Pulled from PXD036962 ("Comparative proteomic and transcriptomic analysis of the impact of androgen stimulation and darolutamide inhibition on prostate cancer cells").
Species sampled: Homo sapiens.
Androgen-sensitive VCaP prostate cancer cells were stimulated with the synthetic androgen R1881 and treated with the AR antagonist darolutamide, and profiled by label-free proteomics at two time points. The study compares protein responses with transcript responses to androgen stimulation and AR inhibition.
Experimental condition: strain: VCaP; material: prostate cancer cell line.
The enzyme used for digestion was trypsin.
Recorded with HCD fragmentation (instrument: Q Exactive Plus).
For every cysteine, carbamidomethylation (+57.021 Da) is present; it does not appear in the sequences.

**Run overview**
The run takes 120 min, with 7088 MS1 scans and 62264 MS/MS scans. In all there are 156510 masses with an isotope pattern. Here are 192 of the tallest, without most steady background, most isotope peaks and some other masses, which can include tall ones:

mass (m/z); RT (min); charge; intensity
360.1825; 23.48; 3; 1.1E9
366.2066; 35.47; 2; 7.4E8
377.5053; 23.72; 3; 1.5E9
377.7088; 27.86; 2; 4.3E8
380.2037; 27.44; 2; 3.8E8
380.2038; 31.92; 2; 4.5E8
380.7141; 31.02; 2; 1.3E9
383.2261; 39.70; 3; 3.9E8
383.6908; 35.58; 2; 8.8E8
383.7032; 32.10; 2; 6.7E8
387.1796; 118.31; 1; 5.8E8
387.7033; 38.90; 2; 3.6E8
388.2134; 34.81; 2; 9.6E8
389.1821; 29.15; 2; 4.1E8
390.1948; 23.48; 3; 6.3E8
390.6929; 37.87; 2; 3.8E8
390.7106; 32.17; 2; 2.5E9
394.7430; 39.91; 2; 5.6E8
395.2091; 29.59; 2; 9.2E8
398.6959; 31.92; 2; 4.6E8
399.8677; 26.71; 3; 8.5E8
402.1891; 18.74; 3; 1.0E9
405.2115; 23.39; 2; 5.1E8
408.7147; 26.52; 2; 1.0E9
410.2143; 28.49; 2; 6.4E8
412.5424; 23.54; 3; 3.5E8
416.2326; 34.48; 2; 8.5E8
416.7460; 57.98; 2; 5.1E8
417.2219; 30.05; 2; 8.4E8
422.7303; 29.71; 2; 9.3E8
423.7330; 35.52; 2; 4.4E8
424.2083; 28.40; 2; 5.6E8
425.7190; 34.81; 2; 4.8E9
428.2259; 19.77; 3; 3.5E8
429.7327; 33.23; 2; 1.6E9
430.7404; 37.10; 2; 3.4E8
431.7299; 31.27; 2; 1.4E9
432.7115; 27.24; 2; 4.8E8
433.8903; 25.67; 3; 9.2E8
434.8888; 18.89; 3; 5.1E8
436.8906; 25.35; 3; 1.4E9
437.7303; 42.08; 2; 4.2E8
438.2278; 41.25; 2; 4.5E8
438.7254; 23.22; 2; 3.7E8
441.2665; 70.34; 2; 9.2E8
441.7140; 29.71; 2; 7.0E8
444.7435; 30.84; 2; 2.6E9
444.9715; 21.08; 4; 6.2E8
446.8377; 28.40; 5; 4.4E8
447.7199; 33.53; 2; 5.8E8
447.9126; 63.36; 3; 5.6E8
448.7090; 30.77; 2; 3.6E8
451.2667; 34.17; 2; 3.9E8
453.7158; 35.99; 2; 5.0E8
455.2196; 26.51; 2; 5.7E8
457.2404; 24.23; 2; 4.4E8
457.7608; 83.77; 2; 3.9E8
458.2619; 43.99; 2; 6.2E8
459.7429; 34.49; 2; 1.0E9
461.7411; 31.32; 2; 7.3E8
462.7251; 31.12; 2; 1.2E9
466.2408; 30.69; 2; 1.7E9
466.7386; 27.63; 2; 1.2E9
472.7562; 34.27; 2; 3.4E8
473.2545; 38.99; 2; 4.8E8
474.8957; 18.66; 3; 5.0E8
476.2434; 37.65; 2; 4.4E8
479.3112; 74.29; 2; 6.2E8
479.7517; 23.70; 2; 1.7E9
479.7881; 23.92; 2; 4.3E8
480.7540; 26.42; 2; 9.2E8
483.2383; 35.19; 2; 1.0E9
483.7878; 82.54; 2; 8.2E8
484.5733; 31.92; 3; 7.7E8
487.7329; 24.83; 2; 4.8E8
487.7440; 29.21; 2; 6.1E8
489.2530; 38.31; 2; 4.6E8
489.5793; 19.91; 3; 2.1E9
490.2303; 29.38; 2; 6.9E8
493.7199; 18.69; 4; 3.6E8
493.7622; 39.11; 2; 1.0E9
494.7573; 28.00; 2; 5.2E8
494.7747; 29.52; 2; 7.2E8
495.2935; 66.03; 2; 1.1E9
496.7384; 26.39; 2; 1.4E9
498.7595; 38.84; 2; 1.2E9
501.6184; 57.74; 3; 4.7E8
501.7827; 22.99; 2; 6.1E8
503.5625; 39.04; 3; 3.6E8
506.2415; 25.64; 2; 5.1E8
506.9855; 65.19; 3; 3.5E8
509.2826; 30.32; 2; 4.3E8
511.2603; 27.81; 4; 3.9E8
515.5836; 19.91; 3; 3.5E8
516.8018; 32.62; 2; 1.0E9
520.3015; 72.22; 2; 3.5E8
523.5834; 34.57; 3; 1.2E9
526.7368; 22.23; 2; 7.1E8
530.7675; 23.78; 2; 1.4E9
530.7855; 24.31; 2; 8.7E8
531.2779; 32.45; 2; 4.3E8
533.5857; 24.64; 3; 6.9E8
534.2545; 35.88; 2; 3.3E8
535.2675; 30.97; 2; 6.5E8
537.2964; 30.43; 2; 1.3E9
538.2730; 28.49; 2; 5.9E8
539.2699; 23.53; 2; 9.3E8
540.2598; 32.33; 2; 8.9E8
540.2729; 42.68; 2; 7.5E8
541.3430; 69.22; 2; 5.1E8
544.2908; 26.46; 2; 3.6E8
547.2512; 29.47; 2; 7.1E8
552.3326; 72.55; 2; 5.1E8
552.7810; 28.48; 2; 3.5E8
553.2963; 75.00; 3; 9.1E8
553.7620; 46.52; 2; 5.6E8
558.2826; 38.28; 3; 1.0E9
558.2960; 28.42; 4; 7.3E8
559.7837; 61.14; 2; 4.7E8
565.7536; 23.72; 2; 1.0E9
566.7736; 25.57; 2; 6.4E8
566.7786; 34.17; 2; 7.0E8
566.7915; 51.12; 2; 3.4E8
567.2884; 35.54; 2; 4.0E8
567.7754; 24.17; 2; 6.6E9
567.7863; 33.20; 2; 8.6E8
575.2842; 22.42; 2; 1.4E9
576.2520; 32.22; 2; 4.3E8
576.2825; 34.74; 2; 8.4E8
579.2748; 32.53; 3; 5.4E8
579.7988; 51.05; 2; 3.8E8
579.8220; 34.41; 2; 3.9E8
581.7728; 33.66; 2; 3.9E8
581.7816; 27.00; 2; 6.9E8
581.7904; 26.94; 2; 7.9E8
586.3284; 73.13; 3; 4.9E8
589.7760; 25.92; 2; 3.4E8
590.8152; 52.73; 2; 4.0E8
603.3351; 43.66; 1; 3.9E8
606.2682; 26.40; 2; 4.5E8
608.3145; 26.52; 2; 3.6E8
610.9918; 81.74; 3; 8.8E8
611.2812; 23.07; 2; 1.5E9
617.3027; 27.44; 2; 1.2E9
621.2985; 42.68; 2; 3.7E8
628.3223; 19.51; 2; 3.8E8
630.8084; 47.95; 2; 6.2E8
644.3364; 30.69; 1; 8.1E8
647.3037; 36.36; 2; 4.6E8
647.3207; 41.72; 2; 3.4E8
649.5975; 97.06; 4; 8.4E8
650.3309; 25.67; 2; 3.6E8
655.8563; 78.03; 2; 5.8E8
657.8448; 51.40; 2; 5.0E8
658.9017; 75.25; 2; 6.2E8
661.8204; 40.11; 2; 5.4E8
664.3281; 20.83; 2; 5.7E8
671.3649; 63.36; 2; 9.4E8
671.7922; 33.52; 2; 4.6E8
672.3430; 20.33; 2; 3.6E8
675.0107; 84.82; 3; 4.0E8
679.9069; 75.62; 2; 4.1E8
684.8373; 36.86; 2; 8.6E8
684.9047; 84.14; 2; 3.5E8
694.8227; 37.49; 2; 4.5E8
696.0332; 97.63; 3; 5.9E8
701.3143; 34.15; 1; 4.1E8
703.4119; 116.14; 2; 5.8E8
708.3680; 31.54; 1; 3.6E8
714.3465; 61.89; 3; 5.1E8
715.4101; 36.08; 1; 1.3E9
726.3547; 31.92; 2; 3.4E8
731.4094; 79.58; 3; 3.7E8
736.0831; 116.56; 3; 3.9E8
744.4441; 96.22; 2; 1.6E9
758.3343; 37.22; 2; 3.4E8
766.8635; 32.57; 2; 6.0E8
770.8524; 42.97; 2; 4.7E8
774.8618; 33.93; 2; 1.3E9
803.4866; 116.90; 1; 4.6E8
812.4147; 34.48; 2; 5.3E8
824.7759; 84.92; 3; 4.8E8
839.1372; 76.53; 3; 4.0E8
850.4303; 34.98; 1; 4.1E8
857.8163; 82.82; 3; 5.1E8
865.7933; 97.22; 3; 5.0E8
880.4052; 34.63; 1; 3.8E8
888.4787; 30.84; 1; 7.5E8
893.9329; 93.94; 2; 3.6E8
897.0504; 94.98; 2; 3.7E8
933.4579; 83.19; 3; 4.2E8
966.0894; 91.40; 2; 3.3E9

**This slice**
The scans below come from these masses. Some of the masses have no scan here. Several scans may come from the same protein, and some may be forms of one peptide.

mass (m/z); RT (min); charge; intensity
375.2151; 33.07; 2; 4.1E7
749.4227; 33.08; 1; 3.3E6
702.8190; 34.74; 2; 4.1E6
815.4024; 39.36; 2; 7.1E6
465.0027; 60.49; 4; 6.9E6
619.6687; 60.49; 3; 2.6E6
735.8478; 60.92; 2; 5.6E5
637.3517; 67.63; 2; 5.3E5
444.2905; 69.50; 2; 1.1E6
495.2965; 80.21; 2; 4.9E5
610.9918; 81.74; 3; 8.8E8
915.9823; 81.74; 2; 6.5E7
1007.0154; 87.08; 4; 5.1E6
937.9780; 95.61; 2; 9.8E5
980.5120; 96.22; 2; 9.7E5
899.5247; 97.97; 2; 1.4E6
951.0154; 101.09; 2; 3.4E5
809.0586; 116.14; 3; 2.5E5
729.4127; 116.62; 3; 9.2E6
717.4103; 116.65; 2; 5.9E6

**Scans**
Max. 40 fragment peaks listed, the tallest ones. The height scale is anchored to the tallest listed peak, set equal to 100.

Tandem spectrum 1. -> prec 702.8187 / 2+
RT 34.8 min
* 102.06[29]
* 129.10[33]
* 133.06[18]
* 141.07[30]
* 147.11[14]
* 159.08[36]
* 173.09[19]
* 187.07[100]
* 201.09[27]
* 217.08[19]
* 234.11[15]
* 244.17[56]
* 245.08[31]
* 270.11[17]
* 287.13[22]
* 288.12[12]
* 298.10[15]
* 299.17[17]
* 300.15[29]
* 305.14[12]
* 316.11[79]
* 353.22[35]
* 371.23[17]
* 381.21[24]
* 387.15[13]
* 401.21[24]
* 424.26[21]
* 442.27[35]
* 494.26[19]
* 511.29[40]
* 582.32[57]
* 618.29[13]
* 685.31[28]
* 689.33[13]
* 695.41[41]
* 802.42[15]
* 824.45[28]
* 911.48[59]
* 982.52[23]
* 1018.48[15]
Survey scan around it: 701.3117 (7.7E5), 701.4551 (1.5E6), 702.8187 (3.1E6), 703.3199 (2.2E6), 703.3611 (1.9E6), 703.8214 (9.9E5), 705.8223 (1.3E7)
Annotated peaks:
y1	147.11
y2	244.17
y5	618.29
y6	689.33
y7	802.42
y9	1018.48
b2	187.07
b3	316.11
b4	387.15
y1-18	129.10
b3-18	298.10
a2	159.08
a3	288.12
immonium E	102.06
Best candidate: ADEASELACP[Oxidation]TPK
Certainty: 65%
From: Fatty acid synthase (FASN, P49327), if the peptide is right

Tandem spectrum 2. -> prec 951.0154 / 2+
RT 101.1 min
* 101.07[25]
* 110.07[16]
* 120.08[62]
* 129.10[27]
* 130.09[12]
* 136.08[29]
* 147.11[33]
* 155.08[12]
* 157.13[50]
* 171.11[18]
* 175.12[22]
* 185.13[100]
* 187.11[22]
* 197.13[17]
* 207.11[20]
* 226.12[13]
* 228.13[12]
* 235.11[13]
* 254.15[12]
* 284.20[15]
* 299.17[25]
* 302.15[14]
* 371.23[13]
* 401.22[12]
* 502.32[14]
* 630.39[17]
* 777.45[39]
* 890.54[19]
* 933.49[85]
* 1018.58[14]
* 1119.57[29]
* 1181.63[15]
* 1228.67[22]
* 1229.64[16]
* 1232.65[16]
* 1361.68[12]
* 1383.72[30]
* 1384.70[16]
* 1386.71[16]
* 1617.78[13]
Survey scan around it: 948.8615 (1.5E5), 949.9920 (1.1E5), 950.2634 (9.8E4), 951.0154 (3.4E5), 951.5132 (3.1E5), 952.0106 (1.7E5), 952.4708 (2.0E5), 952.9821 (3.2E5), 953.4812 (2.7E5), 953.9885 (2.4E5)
Annotated peaks:
y1	147.11
y4	502.32
y6	777.45
y7	890.54
y8	1018.58
y11	1383.72
b2	185.13
b3	284.20
b4	371.23
y1-18	129.10
y1-17	130.09
a2	157.13
int(VS)	187.11
int(SF-28)	207.11
int(SF)	235.11
immonium Q	101.07
immonium F	120.08
immonium Y	136.08
Best candidate: ALVSFSDYQIFQELIK
Certainty: 90%
From: DNA-directed RNA polymerase I subunit RPA2 (POLR1B, Q9H9Y6)

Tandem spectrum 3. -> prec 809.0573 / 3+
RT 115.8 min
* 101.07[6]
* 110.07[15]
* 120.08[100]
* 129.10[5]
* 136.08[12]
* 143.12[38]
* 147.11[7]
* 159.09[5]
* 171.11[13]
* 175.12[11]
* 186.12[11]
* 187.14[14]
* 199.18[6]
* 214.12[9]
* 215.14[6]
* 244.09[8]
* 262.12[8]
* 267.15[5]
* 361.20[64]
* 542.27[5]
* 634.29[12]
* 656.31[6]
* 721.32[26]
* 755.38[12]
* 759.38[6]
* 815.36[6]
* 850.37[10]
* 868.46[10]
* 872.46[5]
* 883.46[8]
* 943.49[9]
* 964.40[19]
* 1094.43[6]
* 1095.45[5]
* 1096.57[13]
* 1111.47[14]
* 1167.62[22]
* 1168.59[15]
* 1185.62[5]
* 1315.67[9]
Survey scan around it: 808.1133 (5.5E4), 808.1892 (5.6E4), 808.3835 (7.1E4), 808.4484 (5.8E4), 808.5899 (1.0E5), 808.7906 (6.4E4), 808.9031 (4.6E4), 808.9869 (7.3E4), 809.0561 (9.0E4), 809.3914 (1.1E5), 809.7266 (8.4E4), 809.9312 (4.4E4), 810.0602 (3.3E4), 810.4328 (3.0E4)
Annotated peaks:
y1	175.12
y2	361.20
y5	634.29
y6	721.32
y7	850.37
y8	964.40
y9	1111.47
b2	214.12
b6	656.31
b7	755.38
b8	868.46
b10	1096.57
b11	1167.62
a2	186.12
int(NE)	244.09
int(FN)	262.12
immonium H	110.07
immonium F	120.08
immonium W	159.09
Best candidate: NVTFHGVLLDAFFNESSADWR
Certainty: 99%
From: Fatty acid synthase (FASN, P49327)

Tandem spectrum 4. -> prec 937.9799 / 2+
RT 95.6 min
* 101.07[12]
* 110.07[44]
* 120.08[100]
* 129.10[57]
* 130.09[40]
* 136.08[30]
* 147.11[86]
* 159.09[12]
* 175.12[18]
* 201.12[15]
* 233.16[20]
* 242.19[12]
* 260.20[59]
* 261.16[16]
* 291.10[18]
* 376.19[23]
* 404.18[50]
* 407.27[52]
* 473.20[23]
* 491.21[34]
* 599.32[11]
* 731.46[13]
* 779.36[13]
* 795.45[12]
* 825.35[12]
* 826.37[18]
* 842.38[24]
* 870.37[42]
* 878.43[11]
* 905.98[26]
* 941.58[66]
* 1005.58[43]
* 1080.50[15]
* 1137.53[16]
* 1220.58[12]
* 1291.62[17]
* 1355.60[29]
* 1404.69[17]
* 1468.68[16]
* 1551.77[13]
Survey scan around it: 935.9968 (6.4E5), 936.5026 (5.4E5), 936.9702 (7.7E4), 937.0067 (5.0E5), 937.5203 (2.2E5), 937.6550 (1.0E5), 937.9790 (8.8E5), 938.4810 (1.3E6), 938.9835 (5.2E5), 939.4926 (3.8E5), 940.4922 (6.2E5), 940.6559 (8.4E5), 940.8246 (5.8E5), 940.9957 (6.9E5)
Annotated peaks:
y1	147.11
y2	260.20
y3	407.27
y9	1005.58
b2	291.10
b3	404.18
b4	491.21
b7	870.37
b9	1080.50
b10	1137.53
b12	1355.60
b13	1468.68
y1-18	129.10
y1-17	130.09
y2-18	242.19
y9-64	941.58
b4-18	473.20
b13-64	1404.69
a3	376.19
a7	842.38
p-64^2	905.98
int(LS)	201.12
int(IF-28)	233.16
int(IF)	261.16
int(PLGM[Oxidation]AI)	599.32
immonium Q	101.07
immonium H	110.07
immonium F	120.08
Best candidate: [Formyl]-FDLSQNHPLGM[Oxidation]AIFLK
Certainty: 90%
From: Fatty acid synthase (FASN, P49327)

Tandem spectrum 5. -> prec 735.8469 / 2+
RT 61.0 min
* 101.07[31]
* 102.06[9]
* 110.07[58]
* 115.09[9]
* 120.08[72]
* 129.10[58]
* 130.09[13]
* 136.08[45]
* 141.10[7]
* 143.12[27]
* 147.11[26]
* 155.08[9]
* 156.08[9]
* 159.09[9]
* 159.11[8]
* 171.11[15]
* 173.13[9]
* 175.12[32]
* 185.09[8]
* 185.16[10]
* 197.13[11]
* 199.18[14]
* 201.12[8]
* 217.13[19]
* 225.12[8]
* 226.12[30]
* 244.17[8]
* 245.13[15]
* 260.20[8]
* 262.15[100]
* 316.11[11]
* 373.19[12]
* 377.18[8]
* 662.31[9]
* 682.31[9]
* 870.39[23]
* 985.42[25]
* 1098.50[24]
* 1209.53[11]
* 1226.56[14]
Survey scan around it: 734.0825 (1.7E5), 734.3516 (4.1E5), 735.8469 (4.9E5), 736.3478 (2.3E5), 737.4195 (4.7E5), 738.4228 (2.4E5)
Annotated peaks:
y1	175.12
y2	262.15
y3	377.18
y6	682.31
y8	870.39
y9	985.42
y10	1098.50
y11	1226.56
y12^2	662.31
b2	245.13
b3	373.19
b11	1209.53
a2	217.13
int(PQ)	226.12
immonium Q	101.07
immonium F	120.08
Best candidate: FPQLDSTSFAN[Deamidated]SR
Certainty: 99%
From: Fatty acid synthase (FASN, P49327)

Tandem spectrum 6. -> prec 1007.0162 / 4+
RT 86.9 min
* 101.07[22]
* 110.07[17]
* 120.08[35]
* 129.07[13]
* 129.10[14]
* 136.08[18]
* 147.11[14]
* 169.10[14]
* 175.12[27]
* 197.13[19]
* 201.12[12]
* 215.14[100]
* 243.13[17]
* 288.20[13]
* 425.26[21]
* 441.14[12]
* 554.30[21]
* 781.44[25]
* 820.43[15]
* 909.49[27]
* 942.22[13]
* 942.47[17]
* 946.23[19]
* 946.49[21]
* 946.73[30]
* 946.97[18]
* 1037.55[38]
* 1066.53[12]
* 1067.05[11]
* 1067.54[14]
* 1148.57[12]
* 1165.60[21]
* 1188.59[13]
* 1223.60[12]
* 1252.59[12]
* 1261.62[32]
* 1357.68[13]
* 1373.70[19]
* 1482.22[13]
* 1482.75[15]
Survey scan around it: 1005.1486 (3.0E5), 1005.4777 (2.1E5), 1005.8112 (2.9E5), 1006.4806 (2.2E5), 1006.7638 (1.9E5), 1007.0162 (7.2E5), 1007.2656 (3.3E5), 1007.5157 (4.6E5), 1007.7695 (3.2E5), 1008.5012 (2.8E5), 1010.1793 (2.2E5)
Annotated peaks:
y1	175.12
y2	288.20
y3	425.26
y4	554.30
y6	781.44
y7	909.49
y8	1037.55
y9	1165.60
y33^4	946.23
b2	243.13
b18^2	946.97
y9-17	1148.57
a2	215.14
int(PA)	169.10
int(LS)	201.12
immonium Q	101.07
immonium H	110.07
immonium F	120.08
y33^4 M+1	946.49
Best candidate: EIPASQLSHVSESVNNSIFHQIAEQLQQQNLEHLR selected as M+1
Certainty: 80%
From: SR-related and CTD-associated factor 8 (SCAF8, Q9UPN6), if the peptide is right

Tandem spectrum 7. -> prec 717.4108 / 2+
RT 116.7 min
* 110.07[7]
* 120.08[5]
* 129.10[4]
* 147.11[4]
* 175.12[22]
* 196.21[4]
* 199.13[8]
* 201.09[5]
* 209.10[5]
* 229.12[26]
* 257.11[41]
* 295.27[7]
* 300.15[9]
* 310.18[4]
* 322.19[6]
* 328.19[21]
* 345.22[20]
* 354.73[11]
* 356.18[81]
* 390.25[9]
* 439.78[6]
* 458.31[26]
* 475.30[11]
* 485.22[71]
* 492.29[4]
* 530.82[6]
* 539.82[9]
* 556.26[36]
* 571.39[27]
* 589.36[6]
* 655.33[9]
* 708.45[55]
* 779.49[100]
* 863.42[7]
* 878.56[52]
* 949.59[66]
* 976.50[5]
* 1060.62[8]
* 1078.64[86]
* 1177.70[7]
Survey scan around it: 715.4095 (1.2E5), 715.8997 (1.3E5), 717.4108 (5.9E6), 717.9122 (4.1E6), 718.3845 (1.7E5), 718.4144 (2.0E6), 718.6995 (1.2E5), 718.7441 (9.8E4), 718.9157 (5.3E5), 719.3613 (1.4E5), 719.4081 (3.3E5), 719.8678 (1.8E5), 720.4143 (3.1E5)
Annotated peaks:
y1	175.12
y3	345.22
y4	458.31
y5	571.39
y6	708.45
y6^2	354.73
y7	779.49
y7^2	390.25
y8	878.56
y8^2	439.78
y9	949.59
y9^2	475.30
y10	1078.64
y10^2	539.82
y11	1177.70
y11^2	589.36
b2	257.11
b3	356.18
b4	485.22
b5	556.26
b6	655.33
b8	863.42
b9	976.50
y10-18	1060.62
y10-18^2	530.82
a2	229.12
a3	328.19
int(EA)	201.09
int(AH)	209.10
int(VEA)	300.15
int(AHI)	322.19
immonium H	110.07
Best candidate: [Formyl]-DLVEAVAHILGIR
Certainty: 90%
From: Fatty acid synthase (FASN, P49327)

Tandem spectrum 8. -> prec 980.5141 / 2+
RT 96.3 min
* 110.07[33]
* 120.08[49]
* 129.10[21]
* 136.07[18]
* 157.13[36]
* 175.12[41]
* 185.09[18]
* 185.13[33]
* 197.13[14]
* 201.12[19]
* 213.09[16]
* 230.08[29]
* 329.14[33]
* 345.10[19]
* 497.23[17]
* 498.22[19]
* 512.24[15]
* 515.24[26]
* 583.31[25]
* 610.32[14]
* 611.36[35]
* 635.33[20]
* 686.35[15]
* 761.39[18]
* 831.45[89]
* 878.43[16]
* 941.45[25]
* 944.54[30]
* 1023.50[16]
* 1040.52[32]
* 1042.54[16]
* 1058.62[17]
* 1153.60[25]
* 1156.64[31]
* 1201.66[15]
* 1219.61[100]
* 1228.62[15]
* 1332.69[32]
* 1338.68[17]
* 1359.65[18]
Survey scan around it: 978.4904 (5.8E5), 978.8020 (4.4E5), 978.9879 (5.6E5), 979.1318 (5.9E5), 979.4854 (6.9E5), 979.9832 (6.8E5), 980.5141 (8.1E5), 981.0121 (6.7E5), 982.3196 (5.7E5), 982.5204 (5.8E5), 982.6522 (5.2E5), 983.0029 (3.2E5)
Annotated peaks:
y6	761.39
y8	1023.50
y10	1219.61
y10^2	610.32
y11	1332.69
b2	201.12
y1-18	129.10
b5-17	512.24
int(VNN[Deamidated])	329.14
int(PVFDNL)	686.35
immonium F	120.08
Best candidate: ISVNN[Deamidated]VLPVFDNLMQQK
Certainty: 40%
Alternatives: ISVN[Deamidated]NVLPVFDNLMQQK (prob. 40%)
The fragments leave the site open.
From: Cathepsin D (CTSD, P07339), if the peptide is right

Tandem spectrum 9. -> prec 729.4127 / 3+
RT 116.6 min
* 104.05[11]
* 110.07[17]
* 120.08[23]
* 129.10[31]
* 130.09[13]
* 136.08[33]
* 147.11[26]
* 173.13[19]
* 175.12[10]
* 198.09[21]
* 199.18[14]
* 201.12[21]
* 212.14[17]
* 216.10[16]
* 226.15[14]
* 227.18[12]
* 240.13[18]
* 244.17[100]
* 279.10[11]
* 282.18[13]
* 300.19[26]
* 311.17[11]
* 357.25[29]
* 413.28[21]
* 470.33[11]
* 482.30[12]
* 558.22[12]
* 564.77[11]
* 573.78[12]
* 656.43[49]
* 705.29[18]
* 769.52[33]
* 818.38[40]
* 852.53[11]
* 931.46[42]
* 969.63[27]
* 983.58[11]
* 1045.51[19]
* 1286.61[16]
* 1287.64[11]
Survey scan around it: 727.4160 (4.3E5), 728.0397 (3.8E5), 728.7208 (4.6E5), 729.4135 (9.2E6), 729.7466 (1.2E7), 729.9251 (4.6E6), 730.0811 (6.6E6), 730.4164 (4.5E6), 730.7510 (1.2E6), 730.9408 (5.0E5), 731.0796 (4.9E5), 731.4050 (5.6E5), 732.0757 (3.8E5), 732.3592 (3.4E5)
Annotated peaks:
y1	147.11
y2	244.17
y3	357.25
y4	470.33
y6	656.43
y7	769.52
y9	969.63
b2	279.10
b5	558.22
b6	705.29
b7	818.38
b8	931.46
b9	1045.51
b10^2	573.78
y1-18	129.10
y1-17	130.09
y2-18	226.15
b10-18^2	564.77
b12-18	1286.61
int(SL-28)	173.13
int(NT-18)	198.09
int(LI-28)	199.18
int(SL)	201.12
int(NT)	216.10
int(LI)	227.18
int(LSV-18)	282.18
int(LSV)	300.19
int(LLSV)	413.28
immonium H	110.07
immonium F	120.08
immonium Y	136.08
Best candidate: YDAAHFLINTASLLSVLLPK
Certainty: 99%
From: ORM1-like protein 2 (ORMDL2, Q53FV1)

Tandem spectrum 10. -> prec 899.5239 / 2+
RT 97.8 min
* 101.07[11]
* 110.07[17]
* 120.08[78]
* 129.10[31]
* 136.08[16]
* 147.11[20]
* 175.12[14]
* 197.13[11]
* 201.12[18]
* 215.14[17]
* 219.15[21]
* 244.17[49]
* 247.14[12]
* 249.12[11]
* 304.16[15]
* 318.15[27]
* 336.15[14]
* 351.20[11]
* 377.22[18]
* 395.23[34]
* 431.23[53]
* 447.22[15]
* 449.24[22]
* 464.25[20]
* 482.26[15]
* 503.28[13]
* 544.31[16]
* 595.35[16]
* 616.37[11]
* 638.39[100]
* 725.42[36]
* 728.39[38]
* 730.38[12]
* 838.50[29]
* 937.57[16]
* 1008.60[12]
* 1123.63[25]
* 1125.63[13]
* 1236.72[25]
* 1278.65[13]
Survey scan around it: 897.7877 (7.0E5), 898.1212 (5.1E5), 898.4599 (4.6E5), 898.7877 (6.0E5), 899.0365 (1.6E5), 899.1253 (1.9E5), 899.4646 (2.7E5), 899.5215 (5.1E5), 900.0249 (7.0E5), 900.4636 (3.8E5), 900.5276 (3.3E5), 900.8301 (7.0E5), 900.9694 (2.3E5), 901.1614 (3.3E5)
Annotated peaks:
y1	147.11
y2	244.17
y6	638.39
y7	725.42
y8	838.50
y9	937.57
y10	1008.60
y11	1123.63
y12	1236.72
b2	201.12
b4	449.24
y1-18	129.10
b4-18	431.23
b5-18	544.31
int(VP)	197.13
int(TI)	215.14
int(FT)	249.12
int(SFT-18)	318.15
int(SFT)	336.15
int(ISPP)	395.23
immonium F	120.08
Best candidate: ISFTILDAVISPPTVPK
Certainty: 99%
From: DNA-directed RNA polymerase I subunit RPA2 (POLR1B, Q9H9Y6)

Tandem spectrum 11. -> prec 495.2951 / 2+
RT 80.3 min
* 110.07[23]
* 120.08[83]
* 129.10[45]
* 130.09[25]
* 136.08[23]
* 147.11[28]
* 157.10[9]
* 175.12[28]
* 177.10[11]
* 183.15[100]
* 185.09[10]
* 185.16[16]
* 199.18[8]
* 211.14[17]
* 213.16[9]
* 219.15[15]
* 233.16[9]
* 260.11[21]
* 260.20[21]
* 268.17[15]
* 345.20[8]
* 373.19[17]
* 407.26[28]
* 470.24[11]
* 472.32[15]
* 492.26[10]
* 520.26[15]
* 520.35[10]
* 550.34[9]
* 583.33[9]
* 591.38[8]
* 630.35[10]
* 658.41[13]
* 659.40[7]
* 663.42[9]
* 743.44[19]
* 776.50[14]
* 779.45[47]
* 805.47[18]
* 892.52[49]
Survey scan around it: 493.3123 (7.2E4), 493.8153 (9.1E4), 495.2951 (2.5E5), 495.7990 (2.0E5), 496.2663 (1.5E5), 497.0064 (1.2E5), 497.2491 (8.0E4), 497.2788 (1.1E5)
Compared with scan 4, the neutral mass is about 885.37 Da lighter. The peaks in common include that scan's y1, y2 and y3. Moved by the same mass: that scan's b12 to 470.24 (b5 here), b13 to 583.33 (b6 here).
Annotated peaks:
y1	147.11
y2	260.20
y3	407.26
y4	520.35
y5	591.38
y7	779.45
b2	211.14
b3	268.17
b5	470.24
b6	583.33
y1-18	129.10
y1-17	130.09
a2	183.15
int(GMA)	260.11
int(LGMA)	373.19
immonium F	120.08
Best candidate: PLGMAIFLK
Certainty: 99%
From: Fatty acid synthase (FASN, P49327)

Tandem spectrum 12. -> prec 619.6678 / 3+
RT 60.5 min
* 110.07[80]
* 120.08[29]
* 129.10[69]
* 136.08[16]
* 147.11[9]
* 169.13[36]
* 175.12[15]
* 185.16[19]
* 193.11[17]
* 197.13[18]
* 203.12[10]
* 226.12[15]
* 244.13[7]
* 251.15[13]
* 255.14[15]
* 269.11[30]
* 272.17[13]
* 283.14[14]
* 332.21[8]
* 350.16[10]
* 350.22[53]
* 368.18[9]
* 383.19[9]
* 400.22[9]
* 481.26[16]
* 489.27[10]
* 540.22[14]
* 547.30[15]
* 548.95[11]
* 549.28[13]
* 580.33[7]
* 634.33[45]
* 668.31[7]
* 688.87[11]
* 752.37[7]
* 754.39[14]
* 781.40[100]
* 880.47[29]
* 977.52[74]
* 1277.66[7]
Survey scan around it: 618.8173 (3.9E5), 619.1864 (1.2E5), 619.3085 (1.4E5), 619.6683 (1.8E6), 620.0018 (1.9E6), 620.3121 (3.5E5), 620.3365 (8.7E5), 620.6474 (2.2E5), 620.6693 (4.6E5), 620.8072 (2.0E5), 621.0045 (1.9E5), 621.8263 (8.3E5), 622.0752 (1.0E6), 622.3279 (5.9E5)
Annotated peaks:
y1	175.12
y2	272.17
y4	547.30
y5	634.33
y6	781.40
y11	1277.66
y12^2	688.87
y13^2	754.39
y14^3	548.95
b3	350.22
b4	481.26
b5	580.33
b7	752.37
b8	880.47
b9	977.52
b9^2	489.27
y2-17	255.14
b3-18	332.21
a2	185.16
int(PV-28)	169.13
int(PV)	197.13
int(QP)	226.12
int(DK)	244.13
int(LH)	251.15
int(HM)	269.11
int(HMV)	368.18
immonium H	110.07
immonium F	120.08
y14^3 M+1	549.28
Best candidate: VLHMVGDKPVFSFQPR
Certainty: 99%
From: Serine--tRNA ligase, mitochondrial (SARS2, Q9NP81)

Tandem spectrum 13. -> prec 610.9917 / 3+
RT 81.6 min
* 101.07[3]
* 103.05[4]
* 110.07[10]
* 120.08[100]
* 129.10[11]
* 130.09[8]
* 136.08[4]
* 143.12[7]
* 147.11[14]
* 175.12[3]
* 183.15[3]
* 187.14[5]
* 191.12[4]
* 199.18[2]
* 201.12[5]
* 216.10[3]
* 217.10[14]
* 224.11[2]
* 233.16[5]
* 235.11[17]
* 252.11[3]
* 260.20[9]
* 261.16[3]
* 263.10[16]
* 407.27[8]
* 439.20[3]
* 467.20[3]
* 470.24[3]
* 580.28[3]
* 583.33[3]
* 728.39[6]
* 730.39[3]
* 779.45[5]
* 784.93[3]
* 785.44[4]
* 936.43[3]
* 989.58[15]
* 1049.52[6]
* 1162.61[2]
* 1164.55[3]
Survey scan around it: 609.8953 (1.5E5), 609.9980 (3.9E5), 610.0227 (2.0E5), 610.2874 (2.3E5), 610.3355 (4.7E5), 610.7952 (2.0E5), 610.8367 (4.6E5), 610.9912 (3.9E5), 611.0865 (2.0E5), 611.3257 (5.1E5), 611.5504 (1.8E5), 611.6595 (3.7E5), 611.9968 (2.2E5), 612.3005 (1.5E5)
Against scan 11, the neutral mass is about 841.38 Da heavier. Recurring here: scan 11's y1, y2, y3 and y7.
Annotated peaks:
y1	147.11
y2	260.20
y3	407.27
y7	779.45
y9	989.58
y13^2	728.39
y14^2	784.93
b2	263.10
y1-18	129.10
y1-17	130.09
a2	235.11
int(LS)	201.12
int(SQ)	216.10
int(NH-28)	224.11
int(IF-28)	233.16
int(NH)	252.11
int(IF)	261.16
int(SQNH)	467.20
int(PLGMA)	470.24
int(PLGMAI)	583.33
immonium Q	101.07
immonium H	110.07
immonium F	120.08
y14^2 M+1	785.44
Best candidate: FDLSQNHPLGMAIFLK
Certainty: 90%
From: Fatty acid synthase (FASN, P49327)

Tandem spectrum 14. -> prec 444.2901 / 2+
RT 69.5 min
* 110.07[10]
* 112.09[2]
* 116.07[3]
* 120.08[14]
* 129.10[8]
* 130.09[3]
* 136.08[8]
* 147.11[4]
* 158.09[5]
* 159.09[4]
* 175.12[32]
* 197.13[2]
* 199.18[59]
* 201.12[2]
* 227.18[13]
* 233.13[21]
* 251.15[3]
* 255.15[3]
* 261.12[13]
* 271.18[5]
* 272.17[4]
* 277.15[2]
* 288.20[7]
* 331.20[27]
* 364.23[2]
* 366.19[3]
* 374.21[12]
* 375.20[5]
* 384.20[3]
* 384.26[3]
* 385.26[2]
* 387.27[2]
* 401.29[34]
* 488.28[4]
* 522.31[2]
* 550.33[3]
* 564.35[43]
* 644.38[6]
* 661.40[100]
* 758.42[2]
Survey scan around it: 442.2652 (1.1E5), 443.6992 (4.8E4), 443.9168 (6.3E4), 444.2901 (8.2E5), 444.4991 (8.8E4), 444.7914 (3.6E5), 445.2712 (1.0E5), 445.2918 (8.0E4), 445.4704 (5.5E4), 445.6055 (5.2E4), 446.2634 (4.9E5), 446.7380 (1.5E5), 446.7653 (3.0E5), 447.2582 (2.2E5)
Annotated peaks:
y1	175.12
y2	288.20
y3	401.29
y4	564.35
y5	661.40
y5^2	331.20
b2	227.18
y1-17	158.09
y2-17	271.18
y3-17	384.26
y5-17	644.38
a2	199.18
int(PY-28)	233.13
int(PY)	261.12
int(YL)	277.15
int(IPY)	374.21
immonium R-17	112.09
immonium Y	136.08
Best candidate: IIPYLLR
Certainty: 99%
From: Calcium-independent phospholipase A2-gamma (PNPLA8, Q9NP80)

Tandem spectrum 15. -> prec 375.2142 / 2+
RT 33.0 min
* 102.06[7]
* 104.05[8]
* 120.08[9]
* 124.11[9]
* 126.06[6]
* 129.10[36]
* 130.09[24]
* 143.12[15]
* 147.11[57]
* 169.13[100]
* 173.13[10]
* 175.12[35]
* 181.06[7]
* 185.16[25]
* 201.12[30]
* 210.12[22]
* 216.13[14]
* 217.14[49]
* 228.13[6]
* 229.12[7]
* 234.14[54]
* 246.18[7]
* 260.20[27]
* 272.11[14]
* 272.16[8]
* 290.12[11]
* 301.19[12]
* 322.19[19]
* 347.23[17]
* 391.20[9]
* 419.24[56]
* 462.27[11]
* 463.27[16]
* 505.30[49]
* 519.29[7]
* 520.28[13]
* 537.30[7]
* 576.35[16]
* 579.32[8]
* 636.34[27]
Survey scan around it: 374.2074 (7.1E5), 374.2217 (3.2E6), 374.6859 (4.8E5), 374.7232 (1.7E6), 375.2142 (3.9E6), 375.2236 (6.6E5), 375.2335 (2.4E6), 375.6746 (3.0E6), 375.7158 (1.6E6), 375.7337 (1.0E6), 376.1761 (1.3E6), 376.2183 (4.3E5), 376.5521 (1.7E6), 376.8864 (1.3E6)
Annotated peaks:
y1	147.11
y2	234.14
y3	347.23
y5	505.30
y6	636.34
y1-18	129.10
y1-17	130.09
y2-18	216.13
y4-17^2	201.12
a2	217.14
int(MSA-18)	272.11
int(SAI)	272.16
int(MSA)	290.12
immonium M	104.05
Best candidate: LMSAISK
Certainty: 99%
From: Fatty acid synthase (FASN, P49327)

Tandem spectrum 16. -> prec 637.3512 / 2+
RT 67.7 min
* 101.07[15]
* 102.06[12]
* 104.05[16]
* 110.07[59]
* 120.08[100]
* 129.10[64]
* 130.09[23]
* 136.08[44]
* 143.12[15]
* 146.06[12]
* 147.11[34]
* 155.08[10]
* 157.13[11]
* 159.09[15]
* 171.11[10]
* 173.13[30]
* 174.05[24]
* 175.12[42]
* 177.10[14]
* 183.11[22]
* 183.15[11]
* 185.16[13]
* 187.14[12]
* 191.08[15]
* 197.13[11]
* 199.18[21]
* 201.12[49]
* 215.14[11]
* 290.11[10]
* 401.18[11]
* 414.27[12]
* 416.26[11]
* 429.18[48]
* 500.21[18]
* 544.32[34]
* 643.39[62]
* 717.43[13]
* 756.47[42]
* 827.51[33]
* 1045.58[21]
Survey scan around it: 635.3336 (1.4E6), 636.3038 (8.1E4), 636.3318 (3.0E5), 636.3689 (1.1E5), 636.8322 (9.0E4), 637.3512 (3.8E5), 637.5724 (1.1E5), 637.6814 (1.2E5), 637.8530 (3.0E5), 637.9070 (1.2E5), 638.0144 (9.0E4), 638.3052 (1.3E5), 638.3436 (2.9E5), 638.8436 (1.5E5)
Annotated peaks:
y1	175.12
y4	416.26
y5	544.32
y6	643.39
y7	756.47
y8	827.51
y9	1045.58
b3-18	429.18
b4-18	500.21
a1	102.06
a2	201.12
immonium Q	101.07
immonium W	159.09
Best candidate: EVW[Dioxidation]ALVQAGIR
Certainty: 90%
From: Fatty acid synthase (FASN, P49327)

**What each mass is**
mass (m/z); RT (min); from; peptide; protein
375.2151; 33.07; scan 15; LMSAISK; FASN
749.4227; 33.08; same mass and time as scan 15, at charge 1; LMSAISK; FASN
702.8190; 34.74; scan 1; ADEASELACP[Oxidation]TPK (uncertain); FASN, if the peptide is right
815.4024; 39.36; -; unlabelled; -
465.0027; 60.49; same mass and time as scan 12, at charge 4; VLHMVGDKPVFSFQPR; SARS2
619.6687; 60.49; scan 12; VLHMVGDKPVFSFQPR; SARS2
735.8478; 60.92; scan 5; FPQLDSTSFAN[Deamidated]SR; FASN
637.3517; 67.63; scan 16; EVW[Dioxidation]ALVQAGIR; FASN
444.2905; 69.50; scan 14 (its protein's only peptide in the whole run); IIPYLLR; PNPLA8 (rests on one peptide)
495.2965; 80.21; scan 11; PLGMAIFLK; FASN
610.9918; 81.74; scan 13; FDLSQNHPLGMAIFLK; FASN
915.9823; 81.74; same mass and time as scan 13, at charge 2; FDLSQNHPLGMAIFLK; FASN
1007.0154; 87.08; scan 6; EIPASQLSHVSESVNNSIFHQIAEQLQQQNLEHLR selected as M+1 (uncertain); SCAF8, if the peptide is right
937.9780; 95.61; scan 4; [Formyl]-FDLSQNHPLGM[Oxidation]AIFLK; FASN
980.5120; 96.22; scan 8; ISVNN[Deamidated]VLPVFDNLMQQK (only a guess); CTSD, if the peptide is right
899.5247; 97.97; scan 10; ISFTILDAVISPPTVPK; POLR1B
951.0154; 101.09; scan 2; ALVSFSDYQIFQELIK; POLR1B
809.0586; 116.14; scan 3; NVTFHGVLLDAFFNESSADWR; FASN
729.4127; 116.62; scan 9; YDAAHFLINTASLLSVLLPK; ORMDL2
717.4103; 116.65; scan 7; [Formyl]-DLVEAVAHILGIR; FASN

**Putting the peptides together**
- Scans 2 and 10: 2 peptides of DNA-directed RNA polymerase I subunit RPA2 (POLR1B, Q9H9Y6). These scans cover residues 73-89 and 255-270 of its 1135 residues.
- Scans 3, 4, 5, 7, 11, 13, 15 and 16: 7 peptides of Fatty acid synthase (FASN, P49327). These scans cover residues 1712-1724, 1772-1819, 1872-1878 and 2126-2138 of its 2511 residues. Scan 1 may belong here too.